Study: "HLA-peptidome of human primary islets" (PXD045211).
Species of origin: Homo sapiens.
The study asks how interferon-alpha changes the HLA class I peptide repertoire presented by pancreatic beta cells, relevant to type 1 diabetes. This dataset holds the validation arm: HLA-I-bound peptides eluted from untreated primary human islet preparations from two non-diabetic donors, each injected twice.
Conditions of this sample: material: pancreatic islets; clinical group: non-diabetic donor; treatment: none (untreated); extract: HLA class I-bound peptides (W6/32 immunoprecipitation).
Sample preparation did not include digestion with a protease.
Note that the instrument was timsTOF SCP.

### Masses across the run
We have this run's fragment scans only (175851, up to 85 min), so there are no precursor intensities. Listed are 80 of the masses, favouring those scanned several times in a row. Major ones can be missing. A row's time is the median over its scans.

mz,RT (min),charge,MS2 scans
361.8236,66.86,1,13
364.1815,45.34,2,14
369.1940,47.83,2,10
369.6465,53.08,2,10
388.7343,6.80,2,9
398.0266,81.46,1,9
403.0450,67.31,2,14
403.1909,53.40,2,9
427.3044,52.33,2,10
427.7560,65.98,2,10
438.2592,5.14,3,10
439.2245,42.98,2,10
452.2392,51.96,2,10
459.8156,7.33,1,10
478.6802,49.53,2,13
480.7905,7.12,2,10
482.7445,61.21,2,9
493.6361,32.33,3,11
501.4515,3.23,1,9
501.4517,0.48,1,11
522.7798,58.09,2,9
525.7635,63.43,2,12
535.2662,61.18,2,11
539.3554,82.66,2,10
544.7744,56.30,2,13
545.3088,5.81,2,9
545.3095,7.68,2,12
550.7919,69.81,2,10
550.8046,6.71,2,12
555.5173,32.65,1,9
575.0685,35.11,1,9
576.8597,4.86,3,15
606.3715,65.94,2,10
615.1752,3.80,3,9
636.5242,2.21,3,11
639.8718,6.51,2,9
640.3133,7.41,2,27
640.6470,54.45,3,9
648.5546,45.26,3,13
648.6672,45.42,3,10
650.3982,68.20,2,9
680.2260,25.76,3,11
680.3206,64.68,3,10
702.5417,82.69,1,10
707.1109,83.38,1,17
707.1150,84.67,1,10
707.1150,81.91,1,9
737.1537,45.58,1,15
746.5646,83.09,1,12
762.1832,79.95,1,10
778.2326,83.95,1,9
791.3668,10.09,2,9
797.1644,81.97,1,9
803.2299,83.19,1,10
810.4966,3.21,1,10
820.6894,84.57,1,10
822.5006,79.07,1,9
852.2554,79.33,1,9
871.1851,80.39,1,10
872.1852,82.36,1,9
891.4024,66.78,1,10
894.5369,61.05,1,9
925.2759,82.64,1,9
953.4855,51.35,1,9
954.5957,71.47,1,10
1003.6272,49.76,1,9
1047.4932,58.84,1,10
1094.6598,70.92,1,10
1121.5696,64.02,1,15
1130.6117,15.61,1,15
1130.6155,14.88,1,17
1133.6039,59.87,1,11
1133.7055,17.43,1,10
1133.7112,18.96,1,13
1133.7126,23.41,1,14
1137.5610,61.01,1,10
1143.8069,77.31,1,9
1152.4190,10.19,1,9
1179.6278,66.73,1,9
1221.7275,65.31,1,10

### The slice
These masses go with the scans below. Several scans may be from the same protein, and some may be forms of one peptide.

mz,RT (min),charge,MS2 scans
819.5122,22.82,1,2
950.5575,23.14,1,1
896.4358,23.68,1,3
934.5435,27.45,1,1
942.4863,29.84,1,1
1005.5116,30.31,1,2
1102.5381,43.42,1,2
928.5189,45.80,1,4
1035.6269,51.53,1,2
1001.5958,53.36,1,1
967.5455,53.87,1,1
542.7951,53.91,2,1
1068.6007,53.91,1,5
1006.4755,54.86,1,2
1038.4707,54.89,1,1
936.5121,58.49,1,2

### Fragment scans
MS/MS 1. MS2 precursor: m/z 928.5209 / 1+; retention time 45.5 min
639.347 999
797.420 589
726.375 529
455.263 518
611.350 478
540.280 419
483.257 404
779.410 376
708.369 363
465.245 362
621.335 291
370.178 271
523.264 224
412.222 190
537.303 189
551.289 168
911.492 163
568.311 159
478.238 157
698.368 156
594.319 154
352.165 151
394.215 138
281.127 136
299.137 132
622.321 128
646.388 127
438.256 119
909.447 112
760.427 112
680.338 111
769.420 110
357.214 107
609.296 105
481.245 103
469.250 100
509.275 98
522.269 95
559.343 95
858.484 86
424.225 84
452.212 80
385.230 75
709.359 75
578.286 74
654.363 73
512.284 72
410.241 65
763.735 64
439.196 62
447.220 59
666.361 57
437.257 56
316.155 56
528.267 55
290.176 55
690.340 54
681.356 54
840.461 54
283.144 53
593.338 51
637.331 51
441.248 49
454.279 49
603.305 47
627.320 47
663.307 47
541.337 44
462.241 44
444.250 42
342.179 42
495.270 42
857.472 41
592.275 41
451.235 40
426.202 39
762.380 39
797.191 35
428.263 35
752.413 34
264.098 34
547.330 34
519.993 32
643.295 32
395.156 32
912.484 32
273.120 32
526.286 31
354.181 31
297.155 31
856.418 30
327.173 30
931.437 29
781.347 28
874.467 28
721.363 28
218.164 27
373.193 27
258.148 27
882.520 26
Plausible peptides:
- APNSLGVSAL (confidence 99%)
Ion assignments: SLG internal 258.148, PNS-H2O internal 281.127, b3 283.144, y3 290.176, PNS internal 299.137, a4 342.179, SLGV internal 357.214, b4 370.178, PNSL internal 412.222, y5-H2O 428.263, a5 455.263, b5-H2O 465.245, PNSLG internal 469.250, b5 483.257, a6 512.284, b6-H2O 522.269, b6-NH3 523.264, b6 540.280, y6-H2O 541.337, y6 559.343, PNSLGV internal 568.311, a7 611.350, b7-H2O 621.335, b7-NH3 622.321, b7 639.347, y7 646.388, b8-H2O 708.369, b8-NH3 709.359, b8 726.375, y8 760.427, a9 769.420, b9-H2O 779.410, b9 797.420, y9-NH3 840.461, y9 857.472, prec-NH3 911.492, prec-NH3 13C 912.484

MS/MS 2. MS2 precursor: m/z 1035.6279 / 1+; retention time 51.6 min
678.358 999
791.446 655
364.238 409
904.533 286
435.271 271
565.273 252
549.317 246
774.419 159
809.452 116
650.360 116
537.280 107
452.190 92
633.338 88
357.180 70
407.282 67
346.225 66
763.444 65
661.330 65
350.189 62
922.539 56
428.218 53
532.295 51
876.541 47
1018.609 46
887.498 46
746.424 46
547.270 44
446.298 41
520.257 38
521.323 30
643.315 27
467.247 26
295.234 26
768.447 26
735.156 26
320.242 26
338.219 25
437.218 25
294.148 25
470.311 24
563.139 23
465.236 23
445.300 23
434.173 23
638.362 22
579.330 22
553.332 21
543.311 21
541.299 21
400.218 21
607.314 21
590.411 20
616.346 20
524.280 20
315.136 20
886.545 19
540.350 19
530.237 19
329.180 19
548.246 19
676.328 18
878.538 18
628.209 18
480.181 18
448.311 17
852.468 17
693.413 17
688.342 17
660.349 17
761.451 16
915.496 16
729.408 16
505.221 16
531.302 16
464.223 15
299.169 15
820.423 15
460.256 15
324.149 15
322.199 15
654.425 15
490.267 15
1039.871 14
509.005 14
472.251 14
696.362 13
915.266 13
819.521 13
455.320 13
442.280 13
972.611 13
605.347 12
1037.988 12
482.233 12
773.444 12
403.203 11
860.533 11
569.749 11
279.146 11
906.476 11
Plausible peptides:
- LLHANELLL (confidence 99%)
Ion assignments: ANE internal 315.136, NEL internal 357.180, b3 364.238, a4 407.282, ANEL internal 428.218, b4 435.271, HANE internal 452.190, a5 521.323, b5-H2O 531.302, b5-NH3 532.295, b5 549.317, a6 650.360, b6-H2O 660.349, b6-NH3 661.330, b6 678.358, a7 763.444, b7-H2O 773.444, b7-NH3 774.419, b7 791.446, y7 809.452, a8 876.541, b8-NH3 887.498, b8 904.533, y8 922.539, prec-NH3 1018.609

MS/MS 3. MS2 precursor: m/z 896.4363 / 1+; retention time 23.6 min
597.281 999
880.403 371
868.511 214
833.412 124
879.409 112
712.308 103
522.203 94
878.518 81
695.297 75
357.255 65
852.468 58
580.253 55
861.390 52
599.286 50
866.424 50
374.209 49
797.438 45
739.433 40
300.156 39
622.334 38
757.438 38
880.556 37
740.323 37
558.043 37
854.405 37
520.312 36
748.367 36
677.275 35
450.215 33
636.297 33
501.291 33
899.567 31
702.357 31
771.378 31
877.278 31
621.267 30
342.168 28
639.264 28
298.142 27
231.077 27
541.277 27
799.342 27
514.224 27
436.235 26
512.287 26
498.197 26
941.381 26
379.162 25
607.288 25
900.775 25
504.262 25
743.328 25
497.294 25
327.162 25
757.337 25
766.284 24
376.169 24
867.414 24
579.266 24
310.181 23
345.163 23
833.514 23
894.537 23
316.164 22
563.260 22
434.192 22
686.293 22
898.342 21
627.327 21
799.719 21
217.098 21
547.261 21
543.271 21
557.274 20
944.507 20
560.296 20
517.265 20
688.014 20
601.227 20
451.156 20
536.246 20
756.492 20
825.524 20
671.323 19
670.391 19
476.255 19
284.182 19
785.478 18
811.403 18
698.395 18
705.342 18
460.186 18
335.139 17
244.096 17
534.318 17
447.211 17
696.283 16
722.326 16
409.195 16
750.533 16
Plausible peptides:
- IADFGMSR (confidence 99%)
Ion assignments: b3 300.156, y4 450.215, y5-H2O 579.266, y5-NH3 580.253, y5 597.281, y6 712.308, b7 722.326, prec-NH3 879.409

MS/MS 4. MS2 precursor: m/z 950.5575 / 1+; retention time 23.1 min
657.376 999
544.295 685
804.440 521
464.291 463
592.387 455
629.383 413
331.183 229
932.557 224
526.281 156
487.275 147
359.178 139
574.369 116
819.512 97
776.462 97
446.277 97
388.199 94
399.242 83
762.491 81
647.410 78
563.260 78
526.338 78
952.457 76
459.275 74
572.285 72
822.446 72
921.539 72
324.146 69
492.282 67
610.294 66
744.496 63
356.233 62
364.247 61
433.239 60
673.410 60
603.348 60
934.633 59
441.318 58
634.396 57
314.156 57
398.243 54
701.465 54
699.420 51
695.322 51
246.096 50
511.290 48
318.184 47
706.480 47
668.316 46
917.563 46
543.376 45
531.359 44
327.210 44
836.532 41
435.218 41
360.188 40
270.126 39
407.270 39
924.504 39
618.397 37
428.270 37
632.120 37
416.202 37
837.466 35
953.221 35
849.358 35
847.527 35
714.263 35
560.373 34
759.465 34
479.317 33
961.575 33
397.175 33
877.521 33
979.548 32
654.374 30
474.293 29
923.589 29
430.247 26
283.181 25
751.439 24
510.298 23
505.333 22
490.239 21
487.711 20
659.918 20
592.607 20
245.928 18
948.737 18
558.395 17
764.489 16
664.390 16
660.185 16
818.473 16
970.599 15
Plausible peptides:
- MGGIKGLFK (confidence 99%)
Ion assignments: b3 246.096, GLF internal 318.184, a4 331.183, GGIK internal 356.233, b4 359.178, b4 13C 360.188, y3 407.270, y4-H2O 446.277, a5 459.275, y4 464.291, b5 487.275, b6-H2O 526.281, b6 544.295, y5 592.387, a7 629.383, b7 657.376, y7 762.491, a8 776.462, b8 804.440, y8 819.512, prec-H2O 932.557

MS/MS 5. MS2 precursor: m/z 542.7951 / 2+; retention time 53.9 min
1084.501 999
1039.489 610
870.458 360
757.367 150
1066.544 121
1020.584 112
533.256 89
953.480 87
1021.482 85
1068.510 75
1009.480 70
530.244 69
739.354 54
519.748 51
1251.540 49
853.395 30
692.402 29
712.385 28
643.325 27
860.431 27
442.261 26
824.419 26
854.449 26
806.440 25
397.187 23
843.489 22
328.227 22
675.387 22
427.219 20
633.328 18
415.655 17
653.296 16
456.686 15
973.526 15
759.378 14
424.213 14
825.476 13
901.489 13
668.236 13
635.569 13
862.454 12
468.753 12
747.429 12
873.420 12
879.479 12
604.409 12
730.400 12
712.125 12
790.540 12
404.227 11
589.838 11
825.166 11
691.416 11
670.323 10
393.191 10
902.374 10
Plausible peptides:
- TLLNLHNM(+15.99)I (confidence 99%)
Ion assignments: b3 328.227, y3 393.191, y7-NH3^2+ 427.219, b4 442.261, y4 530.244, y5 643.325, b6-NH3 675.387, b6 692.402, y6 757.367, b7 806.440, y7-NH3 853.395, y7 870.458, b8 953.480

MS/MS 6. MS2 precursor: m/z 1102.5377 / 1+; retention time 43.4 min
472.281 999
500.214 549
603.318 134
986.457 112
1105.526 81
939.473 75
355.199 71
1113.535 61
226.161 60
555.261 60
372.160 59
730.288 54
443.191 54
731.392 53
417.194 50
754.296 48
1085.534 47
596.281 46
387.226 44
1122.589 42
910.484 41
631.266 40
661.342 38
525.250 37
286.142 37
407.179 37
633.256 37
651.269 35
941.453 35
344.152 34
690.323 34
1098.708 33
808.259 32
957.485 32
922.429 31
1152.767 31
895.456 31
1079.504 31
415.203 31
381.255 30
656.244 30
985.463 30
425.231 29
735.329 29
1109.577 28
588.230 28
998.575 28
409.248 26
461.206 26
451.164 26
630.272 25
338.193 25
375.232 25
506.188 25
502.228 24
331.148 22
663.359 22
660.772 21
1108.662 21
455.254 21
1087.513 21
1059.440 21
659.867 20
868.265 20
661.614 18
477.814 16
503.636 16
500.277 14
Plausible peptides:
- (-17.03)-QPYAGMPKEV (confidence 99%)
Ion assignments: PK internal 226.161, a3 344.152, PKE internal 355.199, b3 372.160, y3 375.232, a4 415.203, b4 443.191, y4 472.281, b5 500.214, y5 603.318, b6 631.266, y7 731.392, b9 985.463, prec-NH3 1085.534

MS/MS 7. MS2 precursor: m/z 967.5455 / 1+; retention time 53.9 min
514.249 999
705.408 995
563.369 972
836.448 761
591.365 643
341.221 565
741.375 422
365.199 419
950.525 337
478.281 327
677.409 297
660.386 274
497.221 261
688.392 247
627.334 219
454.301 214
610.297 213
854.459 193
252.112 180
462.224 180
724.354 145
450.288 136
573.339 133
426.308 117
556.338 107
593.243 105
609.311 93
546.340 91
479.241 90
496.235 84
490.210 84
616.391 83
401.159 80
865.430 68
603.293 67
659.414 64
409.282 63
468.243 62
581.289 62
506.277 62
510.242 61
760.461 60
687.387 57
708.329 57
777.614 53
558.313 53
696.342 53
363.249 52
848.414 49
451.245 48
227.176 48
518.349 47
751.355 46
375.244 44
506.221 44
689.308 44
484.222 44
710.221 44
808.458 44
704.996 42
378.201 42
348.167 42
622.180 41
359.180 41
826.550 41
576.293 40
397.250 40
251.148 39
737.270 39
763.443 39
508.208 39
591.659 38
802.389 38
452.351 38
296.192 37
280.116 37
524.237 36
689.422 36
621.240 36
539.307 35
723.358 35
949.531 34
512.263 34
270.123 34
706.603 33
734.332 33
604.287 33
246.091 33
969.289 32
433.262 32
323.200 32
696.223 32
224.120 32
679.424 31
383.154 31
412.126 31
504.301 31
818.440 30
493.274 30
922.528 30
Plausible peptides:
- LLNLHNMI (confidence 99%)
Ion assignments: HN-CO internal 224.120, b2 227.176, NM internal 246.091, LH internal 251.148, HN internal 252.112, b3 341.221, y3-H2O 359.180, NLH internal 365.199, HNM internal 383.154, a4 426.308, b4 454.301, LNLH internal 478.281, NLHN internal 479.241, y4-H2O 496.235, y4-NH3 497.221, y4 514.249, a5 563.369, b5 591.365, y5-NH3 610.297, y5 627.334, a6 677.409, b6 705.408, y6-NH3 724.354, y6 741.375, a7 808.458, b7-H2O 818.440, b7 836.448, y7 854.459, prec-H2O 949.531, prec-NH3 950.525

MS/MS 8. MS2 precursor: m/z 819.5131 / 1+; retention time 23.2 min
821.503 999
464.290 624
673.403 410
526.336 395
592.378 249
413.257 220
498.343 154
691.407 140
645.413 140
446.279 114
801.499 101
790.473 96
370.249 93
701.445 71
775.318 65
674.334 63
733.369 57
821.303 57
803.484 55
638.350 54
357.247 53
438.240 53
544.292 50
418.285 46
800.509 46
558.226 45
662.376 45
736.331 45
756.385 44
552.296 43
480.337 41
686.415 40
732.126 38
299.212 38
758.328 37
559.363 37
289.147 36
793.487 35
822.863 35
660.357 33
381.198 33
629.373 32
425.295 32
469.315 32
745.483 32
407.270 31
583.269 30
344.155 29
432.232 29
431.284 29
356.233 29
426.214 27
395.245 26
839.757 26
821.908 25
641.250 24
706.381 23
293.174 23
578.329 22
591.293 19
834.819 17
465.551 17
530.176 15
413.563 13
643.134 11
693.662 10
Compared with scan 4, this peptide measures about 131.04 Da lighter. The peaks in common include scan 4's y3, y4 and y5. Moved by the same mass: scan 4's b5 to 356.233 (b4 here), b6 to 413.257 (b5 here), b7 to 526.336 (b6 here), b8 to 673.403 (b7 here).
Plausible peptides:
- GGIKGLFK (confidence 95%)
Ion assignments: GIK internal 299.212, b4 356.233, b5-H2O 395.245, y3 407.270, b5 413.257, y4-H2O 446.279, y4 464.290, a6 498.343, b6 526.336, y5 592.378, a7 645.413, b7 673.403, y7-NH3 745.483, prec-H2O 801.499

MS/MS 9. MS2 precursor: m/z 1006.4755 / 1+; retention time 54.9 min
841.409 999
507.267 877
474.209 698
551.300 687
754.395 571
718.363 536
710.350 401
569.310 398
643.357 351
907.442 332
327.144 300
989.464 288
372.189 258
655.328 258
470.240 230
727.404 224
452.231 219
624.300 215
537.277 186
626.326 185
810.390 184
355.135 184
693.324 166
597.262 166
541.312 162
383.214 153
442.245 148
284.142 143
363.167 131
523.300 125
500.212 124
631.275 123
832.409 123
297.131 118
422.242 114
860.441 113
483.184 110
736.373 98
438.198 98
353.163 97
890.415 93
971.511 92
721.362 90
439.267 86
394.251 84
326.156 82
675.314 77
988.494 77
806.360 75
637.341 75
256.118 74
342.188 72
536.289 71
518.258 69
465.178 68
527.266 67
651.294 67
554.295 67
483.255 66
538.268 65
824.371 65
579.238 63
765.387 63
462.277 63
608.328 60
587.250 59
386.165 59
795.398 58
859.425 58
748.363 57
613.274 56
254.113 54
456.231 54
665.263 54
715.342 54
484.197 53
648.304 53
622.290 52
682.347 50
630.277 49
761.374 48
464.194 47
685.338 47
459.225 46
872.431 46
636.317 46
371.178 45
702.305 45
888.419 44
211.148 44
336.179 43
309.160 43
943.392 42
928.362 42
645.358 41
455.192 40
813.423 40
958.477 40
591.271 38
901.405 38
Plausible peptides:
- SSNPNPLMF (confidence 99%)
Ion assignments: y2 297.131, PNP internal 309.160, PLM internal 342.188, b4 386.165, PNPL internal 422.242, NPLM internal 456.231, b5-NH3 483.184, b5 500.212, y4 507.267, b6 597.262, a7 682.347, b7-NH3 693.324, b7 710.350, y6 718.363, b8-NH3 824.371, y7 832.409, prec-NH3 989.464
Probably mixed in: VPWSVGQSF, 1+, precursor 1006.51. Ions: b3 383.214, y4 438.198, b4 470.240, y5 537.277, b5 569.310, y6 624.300, b6 626.326, b7 754.395, y7 810.390, y8 907.442

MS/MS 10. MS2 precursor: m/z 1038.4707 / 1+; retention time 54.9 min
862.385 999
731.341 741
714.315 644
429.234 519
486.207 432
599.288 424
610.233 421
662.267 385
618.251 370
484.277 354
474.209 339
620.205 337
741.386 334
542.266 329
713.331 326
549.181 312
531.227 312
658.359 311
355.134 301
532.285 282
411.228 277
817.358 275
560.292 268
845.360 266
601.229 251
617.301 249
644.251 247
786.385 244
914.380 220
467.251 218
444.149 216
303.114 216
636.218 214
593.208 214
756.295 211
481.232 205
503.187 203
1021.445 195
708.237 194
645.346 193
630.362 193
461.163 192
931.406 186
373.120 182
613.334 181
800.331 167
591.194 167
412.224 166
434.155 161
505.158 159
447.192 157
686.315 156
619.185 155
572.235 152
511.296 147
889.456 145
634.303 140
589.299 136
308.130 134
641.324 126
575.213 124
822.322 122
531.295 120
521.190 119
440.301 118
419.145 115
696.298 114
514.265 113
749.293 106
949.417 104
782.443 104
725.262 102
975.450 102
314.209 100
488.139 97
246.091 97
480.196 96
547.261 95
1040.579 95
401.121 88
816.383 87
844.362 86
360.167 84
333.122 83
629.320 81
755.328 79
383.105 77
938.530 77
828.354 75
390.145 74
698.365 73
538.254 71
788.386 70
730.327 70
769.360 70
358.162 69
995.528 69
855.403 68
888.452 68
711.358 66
Plausible peptides:
- SLLDMGNMSA (confidence 99%)
Ion assignments: MGN internal 303.114, y3 308.130, b3 314.209, NMS internal 333.122, GNMS internal 390.145, b4 429.234, MGNM internal 434.155, b5-H2O 542.266, a6 589.299, y6-NH3 593.208, b6-H2O 599.288, y6 610.233, b6 617.301, y7-NH3 708.237, b7-H2O 713.331, b7-NH3 714.315, y7 725.262, b7 731.341, b8-H2O 844.362, b8-NH3 845.360, b8 862.385, b9-H2O 931.406, b9 949.417, prec-NH3 1021.445

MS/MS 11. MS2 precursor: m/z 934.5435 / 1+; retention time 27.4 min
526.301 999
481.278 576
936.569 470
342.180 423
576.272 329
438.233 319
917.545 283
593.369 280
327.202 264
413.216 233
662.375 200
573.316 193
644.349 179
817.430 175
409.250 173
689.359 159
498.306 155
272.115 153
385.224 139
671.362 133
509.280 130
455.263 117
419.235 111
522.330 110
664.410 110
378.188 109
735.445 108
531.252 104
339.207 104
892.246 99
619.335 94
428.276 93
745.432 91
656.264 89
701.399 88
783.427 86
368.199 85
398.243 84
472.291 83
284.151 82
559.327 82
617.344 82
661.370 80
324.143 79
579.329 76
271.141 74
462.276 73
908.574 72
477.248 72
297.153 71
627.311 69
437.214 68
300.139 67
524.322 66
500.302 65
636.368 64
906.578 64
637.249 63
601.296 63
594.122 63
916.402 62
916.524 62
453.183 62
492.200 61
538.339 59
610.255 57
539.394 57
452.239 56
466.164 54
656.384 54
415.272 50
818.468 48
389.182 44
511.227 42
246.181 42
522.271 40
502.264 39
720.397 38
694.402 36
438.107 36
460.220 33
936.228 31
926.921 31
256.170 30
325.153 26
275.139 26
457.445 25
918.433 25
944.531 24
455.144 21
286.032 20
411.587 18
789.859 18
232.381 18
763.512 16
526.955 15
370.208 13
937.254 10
Plausible peptides:
- AQAAALYKV (confidence 99%)
Ion assignments: y2 246.181, AAL internal 256.170, b3 271.141, b4-NH3 325.153, AAAL internal 327.202, b4 342.180, a5 385.224, y3 409.250, b5 413.216, AALY internal 419.235, a6 498.306, b6-NH3 509.280, y4 522.330, b6 526.301, y5 593.369, a7 661.370, y6 664.410, b7-H2O 671.362, b7 689.359, y7 735.445, prec-H2O 916.524

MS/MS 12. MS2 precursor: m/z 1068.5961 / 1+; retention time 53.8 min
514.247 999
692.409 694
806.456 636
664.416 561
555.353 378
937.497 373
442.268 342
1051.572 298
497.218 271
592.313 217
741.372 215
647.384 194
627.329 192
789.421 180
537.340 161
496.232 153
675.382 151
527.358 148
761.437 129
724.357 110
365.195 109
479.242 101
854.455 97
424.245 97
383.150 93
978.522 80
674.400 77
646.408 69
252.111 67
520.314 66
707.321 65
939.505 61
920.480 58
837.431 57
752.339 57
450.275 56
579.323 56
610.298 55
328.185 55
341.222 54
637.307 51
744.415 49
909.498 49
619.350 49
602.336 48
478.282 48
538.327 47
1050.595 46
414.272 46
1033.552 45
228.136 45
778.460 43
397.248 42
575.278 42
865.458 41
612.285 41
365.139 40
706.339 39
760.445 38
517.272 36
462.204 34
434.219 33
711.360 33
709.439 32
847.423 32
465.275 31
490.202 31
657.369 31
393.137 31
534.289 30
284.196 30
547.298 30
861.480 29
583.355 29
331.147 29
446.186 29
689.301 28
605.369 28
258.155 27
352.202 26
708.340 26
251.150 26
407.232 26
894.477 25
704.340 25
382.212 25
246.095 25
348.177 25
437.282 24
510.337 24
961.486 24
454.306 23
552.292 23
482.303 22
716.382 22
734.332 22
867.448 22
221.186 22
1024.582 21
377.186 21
Compared with scan 5, the neutral mass is about 15.99 Da lighter. The peaks in common include that scan's b4, b6 and b7. Shifted by that mass: scan 5's b8 to 937.497, y4 to 514.247, y5 to 627.329, y6 to 741.372, y7 to 854.455.
Plausible peptides:
- TLLNLHNMI (confidence 99%)
Ion assignments: LN internal 228.136, NM internal 246.095, LH internal 251.150, HN internal 252.111, LLN internal 341.222, NLH internal 365.195, y3 377.186, HNM internal 383.150, a4 414.272, b4 442.268, LLNL internal 454.306, LNLH internal 478.282, NLHN internal 479.242, y4-H2O 496.232, y4-NH3 497.218, y4 514.247, a5 527.358, b5-H2O 537.340, b5-NH3 538.327, b5 555.353, y5-NH3 610.298, y5 627.329, a6 664.416, b6-H2O 674.400, b6-NH3 675.382, b6 692.409, y6-NH3 724.357, y6 741.372, a7 778.460, b7-NH3 789.421, b7 806.456, y7-NH3 837.431, y7 854.455, a8 909.498, b8-NH3 920.480, b8 937.497, prec-NH3 1051.572

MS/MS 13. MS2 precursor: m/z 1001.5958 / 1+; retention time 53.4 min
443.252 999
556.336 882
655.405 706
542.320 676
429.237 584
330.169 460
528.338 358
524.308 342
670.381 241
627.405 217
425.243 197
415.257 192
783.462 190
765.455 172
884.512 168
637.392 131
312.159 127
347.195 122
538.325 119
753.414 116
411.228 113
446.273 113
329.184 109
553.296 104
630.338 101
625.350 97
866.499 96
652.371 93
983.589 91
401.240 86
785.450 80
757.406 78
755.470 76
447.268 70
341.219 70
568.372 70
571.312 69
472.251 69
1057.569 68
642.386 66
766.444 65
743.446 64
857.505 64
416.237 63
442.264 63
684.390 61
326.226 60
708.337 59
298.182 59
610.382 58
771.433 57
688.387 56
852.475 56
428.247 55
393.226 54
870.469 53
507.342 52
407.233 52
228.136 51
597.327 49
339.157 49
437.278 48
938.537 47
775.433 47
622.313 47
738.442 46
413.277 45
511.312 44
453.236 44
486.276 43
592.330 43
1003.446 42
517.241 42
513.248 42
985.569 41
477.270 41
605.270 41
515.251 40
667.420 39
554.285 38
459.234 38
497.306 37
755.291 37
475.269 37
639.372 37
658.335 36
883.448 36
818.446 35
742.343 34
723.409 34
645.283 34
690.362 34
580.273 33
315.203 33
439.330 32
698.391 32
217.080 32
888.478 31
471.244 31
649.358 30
Plausible peptides:
- IISELVQTV (confidence 99%)
Ion assignments: SE internal 217.080, VQ internal 228.136, ISE-H2O internal 312.159, y3-H2O 329.184, ISE internal 330.169, LVQ internal 341.219, y3 347.195, a4 415.257, b4-H2O 425.243, y4-H2O 428.247, y4-NH3 429.237, LVQT internal 442.264, b4 443.252, a5 528.338, b5-H2O 538.325, y5-NH3 542.320, b5 556.336, a6 627.405, b6-H2O 637.392, b6 655.405, y6-H2O 670.381, y6 688.387, a7 755.470, y7-H2O 757.406, b7-H2O 765.455, b7-NH3 766.444, y7 775.433, b7 783.462, b8-H2O 866.499, b8 884.512, prec-H2O 983.589

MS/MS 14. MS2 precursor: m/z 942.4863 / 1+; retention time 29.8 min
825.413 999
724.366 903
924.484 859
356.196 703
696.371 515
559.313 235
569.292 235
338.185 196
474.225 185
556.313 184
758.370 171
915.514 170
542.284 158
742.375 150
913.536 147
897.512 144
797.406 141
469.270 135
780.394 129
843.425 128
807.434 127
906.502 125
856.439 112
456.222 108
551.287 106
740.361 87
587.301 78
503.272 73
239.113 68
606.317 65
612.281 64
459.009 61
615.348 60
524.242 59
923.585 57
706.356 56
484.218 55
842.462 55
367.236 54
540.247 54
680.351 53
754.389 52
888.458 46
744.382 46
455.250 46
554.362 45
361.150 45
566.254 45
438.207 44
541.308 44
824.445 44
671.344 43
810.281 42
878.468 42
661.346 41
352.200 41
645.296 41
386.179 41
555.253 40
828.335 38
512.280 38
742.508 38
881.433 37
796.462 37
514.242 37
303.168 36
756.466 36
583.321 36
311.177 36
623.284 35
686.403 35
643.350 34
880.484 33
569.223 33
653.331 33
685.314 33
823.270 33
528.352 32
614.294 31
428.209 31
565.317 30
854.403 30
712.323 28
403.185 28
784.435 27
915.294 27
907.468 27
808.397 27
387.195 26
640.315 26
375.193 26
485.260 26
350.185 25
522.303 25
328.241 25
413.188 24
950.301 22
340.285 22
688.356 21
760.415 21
Plausible peptides:
- ALSDSIHTV (confidence 99%)
Ion assignments: HT internal 239.113, y3-H2O 338.185, IHT internal 352.200, y3 356.196, b4 387.195, LSDS internal 403.185, b5-H2O 456.222, y4 469.270, b5 474.225, y5 556.313, a6 559.313, b6-H2O 569.292, b6 587.301, y6-H2O 653.331, y6 671.344, a7 696.371, b7-H2O 706.356, b7 724.366, y7-H2O 740.361, y7 758.370, b8 825.413, prec-H2O 924.484

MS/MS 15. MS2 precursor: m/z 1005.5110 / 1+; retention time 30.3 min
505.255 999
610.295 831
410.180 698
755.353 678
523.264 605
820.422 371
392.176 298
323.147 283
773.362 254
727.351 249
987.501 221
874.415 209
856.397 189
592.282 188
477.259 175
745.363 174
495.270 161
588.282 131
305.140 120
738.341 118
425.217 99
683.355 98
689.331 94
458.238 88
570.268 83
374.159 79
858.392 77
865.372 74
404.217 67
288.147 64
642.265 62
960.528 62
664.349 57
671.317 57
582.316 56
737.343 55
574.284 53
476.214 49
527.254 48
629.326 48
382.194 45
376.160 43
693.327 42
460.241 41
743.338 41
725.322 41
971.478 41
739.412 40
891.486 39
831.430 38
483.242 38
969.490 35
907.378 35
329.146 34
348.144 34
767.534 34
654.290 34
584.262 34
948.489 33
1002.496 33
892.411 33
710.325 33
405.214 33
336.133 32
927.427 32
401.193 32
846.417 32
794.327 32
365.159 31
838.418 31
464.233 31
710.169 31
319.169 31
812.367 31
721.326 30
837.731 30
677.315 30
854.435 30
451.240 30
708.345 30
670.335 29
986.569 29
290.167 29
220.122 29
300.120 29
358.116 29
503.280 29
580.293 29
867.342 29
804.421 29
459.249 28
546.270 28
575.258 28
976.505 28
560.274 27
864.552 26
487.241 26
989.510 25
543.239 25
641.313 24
Plausible peptides:
- GQHSISYTL (confidence 99%)
Ion assignments: b3 323.147, b4 410.180, HSIS internal 425.217, y4 483.242, a5 495.270, b5-H2O 505.255, b5 523.264, b6-H2O 592.282, b6 610.295, y6 683.355, a7 745.363, b7-H2O 755.353, b7 773.362, y7 820.422, a8 846.417, b8-H2O 856.397, b8 874.415, y8 948.489, prec-H2O 987.501

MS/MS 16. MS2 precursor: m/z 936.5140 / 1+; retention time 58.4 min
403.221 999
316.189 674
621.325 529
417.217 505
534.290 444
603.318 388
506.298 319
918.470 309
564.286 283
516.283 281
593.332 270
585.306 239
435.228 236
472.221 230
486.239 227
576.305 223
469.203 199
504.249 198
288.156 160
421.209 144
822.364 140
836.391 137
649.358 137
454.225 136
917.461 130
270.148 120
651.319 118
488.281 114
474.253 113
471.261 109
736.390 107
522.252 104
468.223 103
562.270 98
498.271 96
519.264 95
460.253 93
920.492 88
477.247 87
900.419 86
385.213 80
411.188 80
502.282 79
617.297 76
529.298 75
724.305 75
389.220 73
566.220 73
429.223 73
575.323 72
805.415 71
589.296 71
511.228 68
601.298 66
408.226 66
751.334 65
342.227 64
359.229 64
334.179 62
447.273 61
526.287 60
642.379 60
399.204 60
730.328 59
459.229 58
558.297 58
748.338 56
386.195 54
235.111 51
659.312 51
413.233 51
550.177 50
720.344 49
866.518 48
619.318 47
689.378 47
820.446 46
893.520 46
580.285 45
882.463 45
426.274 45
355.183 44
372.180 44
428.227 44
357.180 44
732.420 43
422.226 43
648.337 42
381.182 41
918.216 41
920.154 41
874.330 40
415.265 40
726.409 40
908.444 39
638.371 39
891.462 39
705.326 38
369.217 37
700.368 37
Plausible peptides:
- SLSFVSPSL (confidence 99%)
Ion assignments: SF internal 235.111, b3 288.156, y3 316.189, SFV internal 334.179, y4-H2O 385.213, y4 403.221, b4-H2O 417.217, SFVS internal 421.209, b4 435.228, y5 502.282, a5 506.298, b5-H2O 516.283, b5 534.290, a6 593.332, b6-H2O 603.318, b6 621.325, y6 649.358, b7-H2O 700.368, y7 736.390, b8 805.415

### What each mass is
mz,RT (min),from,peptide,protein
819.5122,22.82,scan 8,GGIKGLFK,SRP54
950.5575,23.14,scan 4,MGGIKGLFK,SRP54
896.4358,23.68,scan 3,IADFGMSR,DDR1 (or a close relative)
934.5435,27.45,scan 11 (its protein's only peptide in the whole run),AQAAALYKV,CAPG (rests on one peptide)
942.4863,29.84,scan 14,ALSDSIHTV,PRDM4
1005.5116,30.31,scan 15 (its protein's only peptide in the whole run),GQHSISYTL,PELI2 (or a close relative) (rests on one peptide)
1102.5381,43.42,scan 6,(-17.03)-QPYAGMPKEV,SLC3A1
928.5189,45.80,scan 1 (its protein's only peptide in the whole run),APNSLGVSAL,HNF4A (rests on one peptide)
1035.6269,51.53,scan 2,LLHANELLL,SLC3A1
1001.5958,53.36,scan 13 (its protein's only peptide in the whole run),IISELVQTV,FUCA1 (rests on one peptide)
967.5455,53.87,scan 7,LLNLHNMI,SLC3A1
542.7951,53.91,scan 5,TLLNLHNM(+15.99)I,SLC3A1
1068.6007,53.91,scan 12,TLLNLHNMI,SLC3A1
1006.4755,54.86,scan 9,SSNPNPLMF,PLCE1
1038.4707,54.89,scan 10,SLLDMGNMSA,EXOC1
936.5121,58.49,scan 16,SLSFVSPSL,PRDM4

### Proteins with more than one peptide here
- Scans 2, 5, 6, 7 and 12: 4 peptides of Amino acid transporter heavy chain SLC3A1 (SLC3A1, Q07837). These scans cover residues 63-72, 557-565 and 603-611 of its 685 residues.
- Scans 4 and 8: 2 peptides of Signal recognition particle subunit SRP54 (SRP54, P61011). These scans cover residues 434-442 of its 504 residues.
- Scans 14 and 16: 2 peptides of PR domain zinc finger protein 4 (PRDM4, Q9UKN5). These scans cover residues 284-292 and 349-357 of its 801 residues.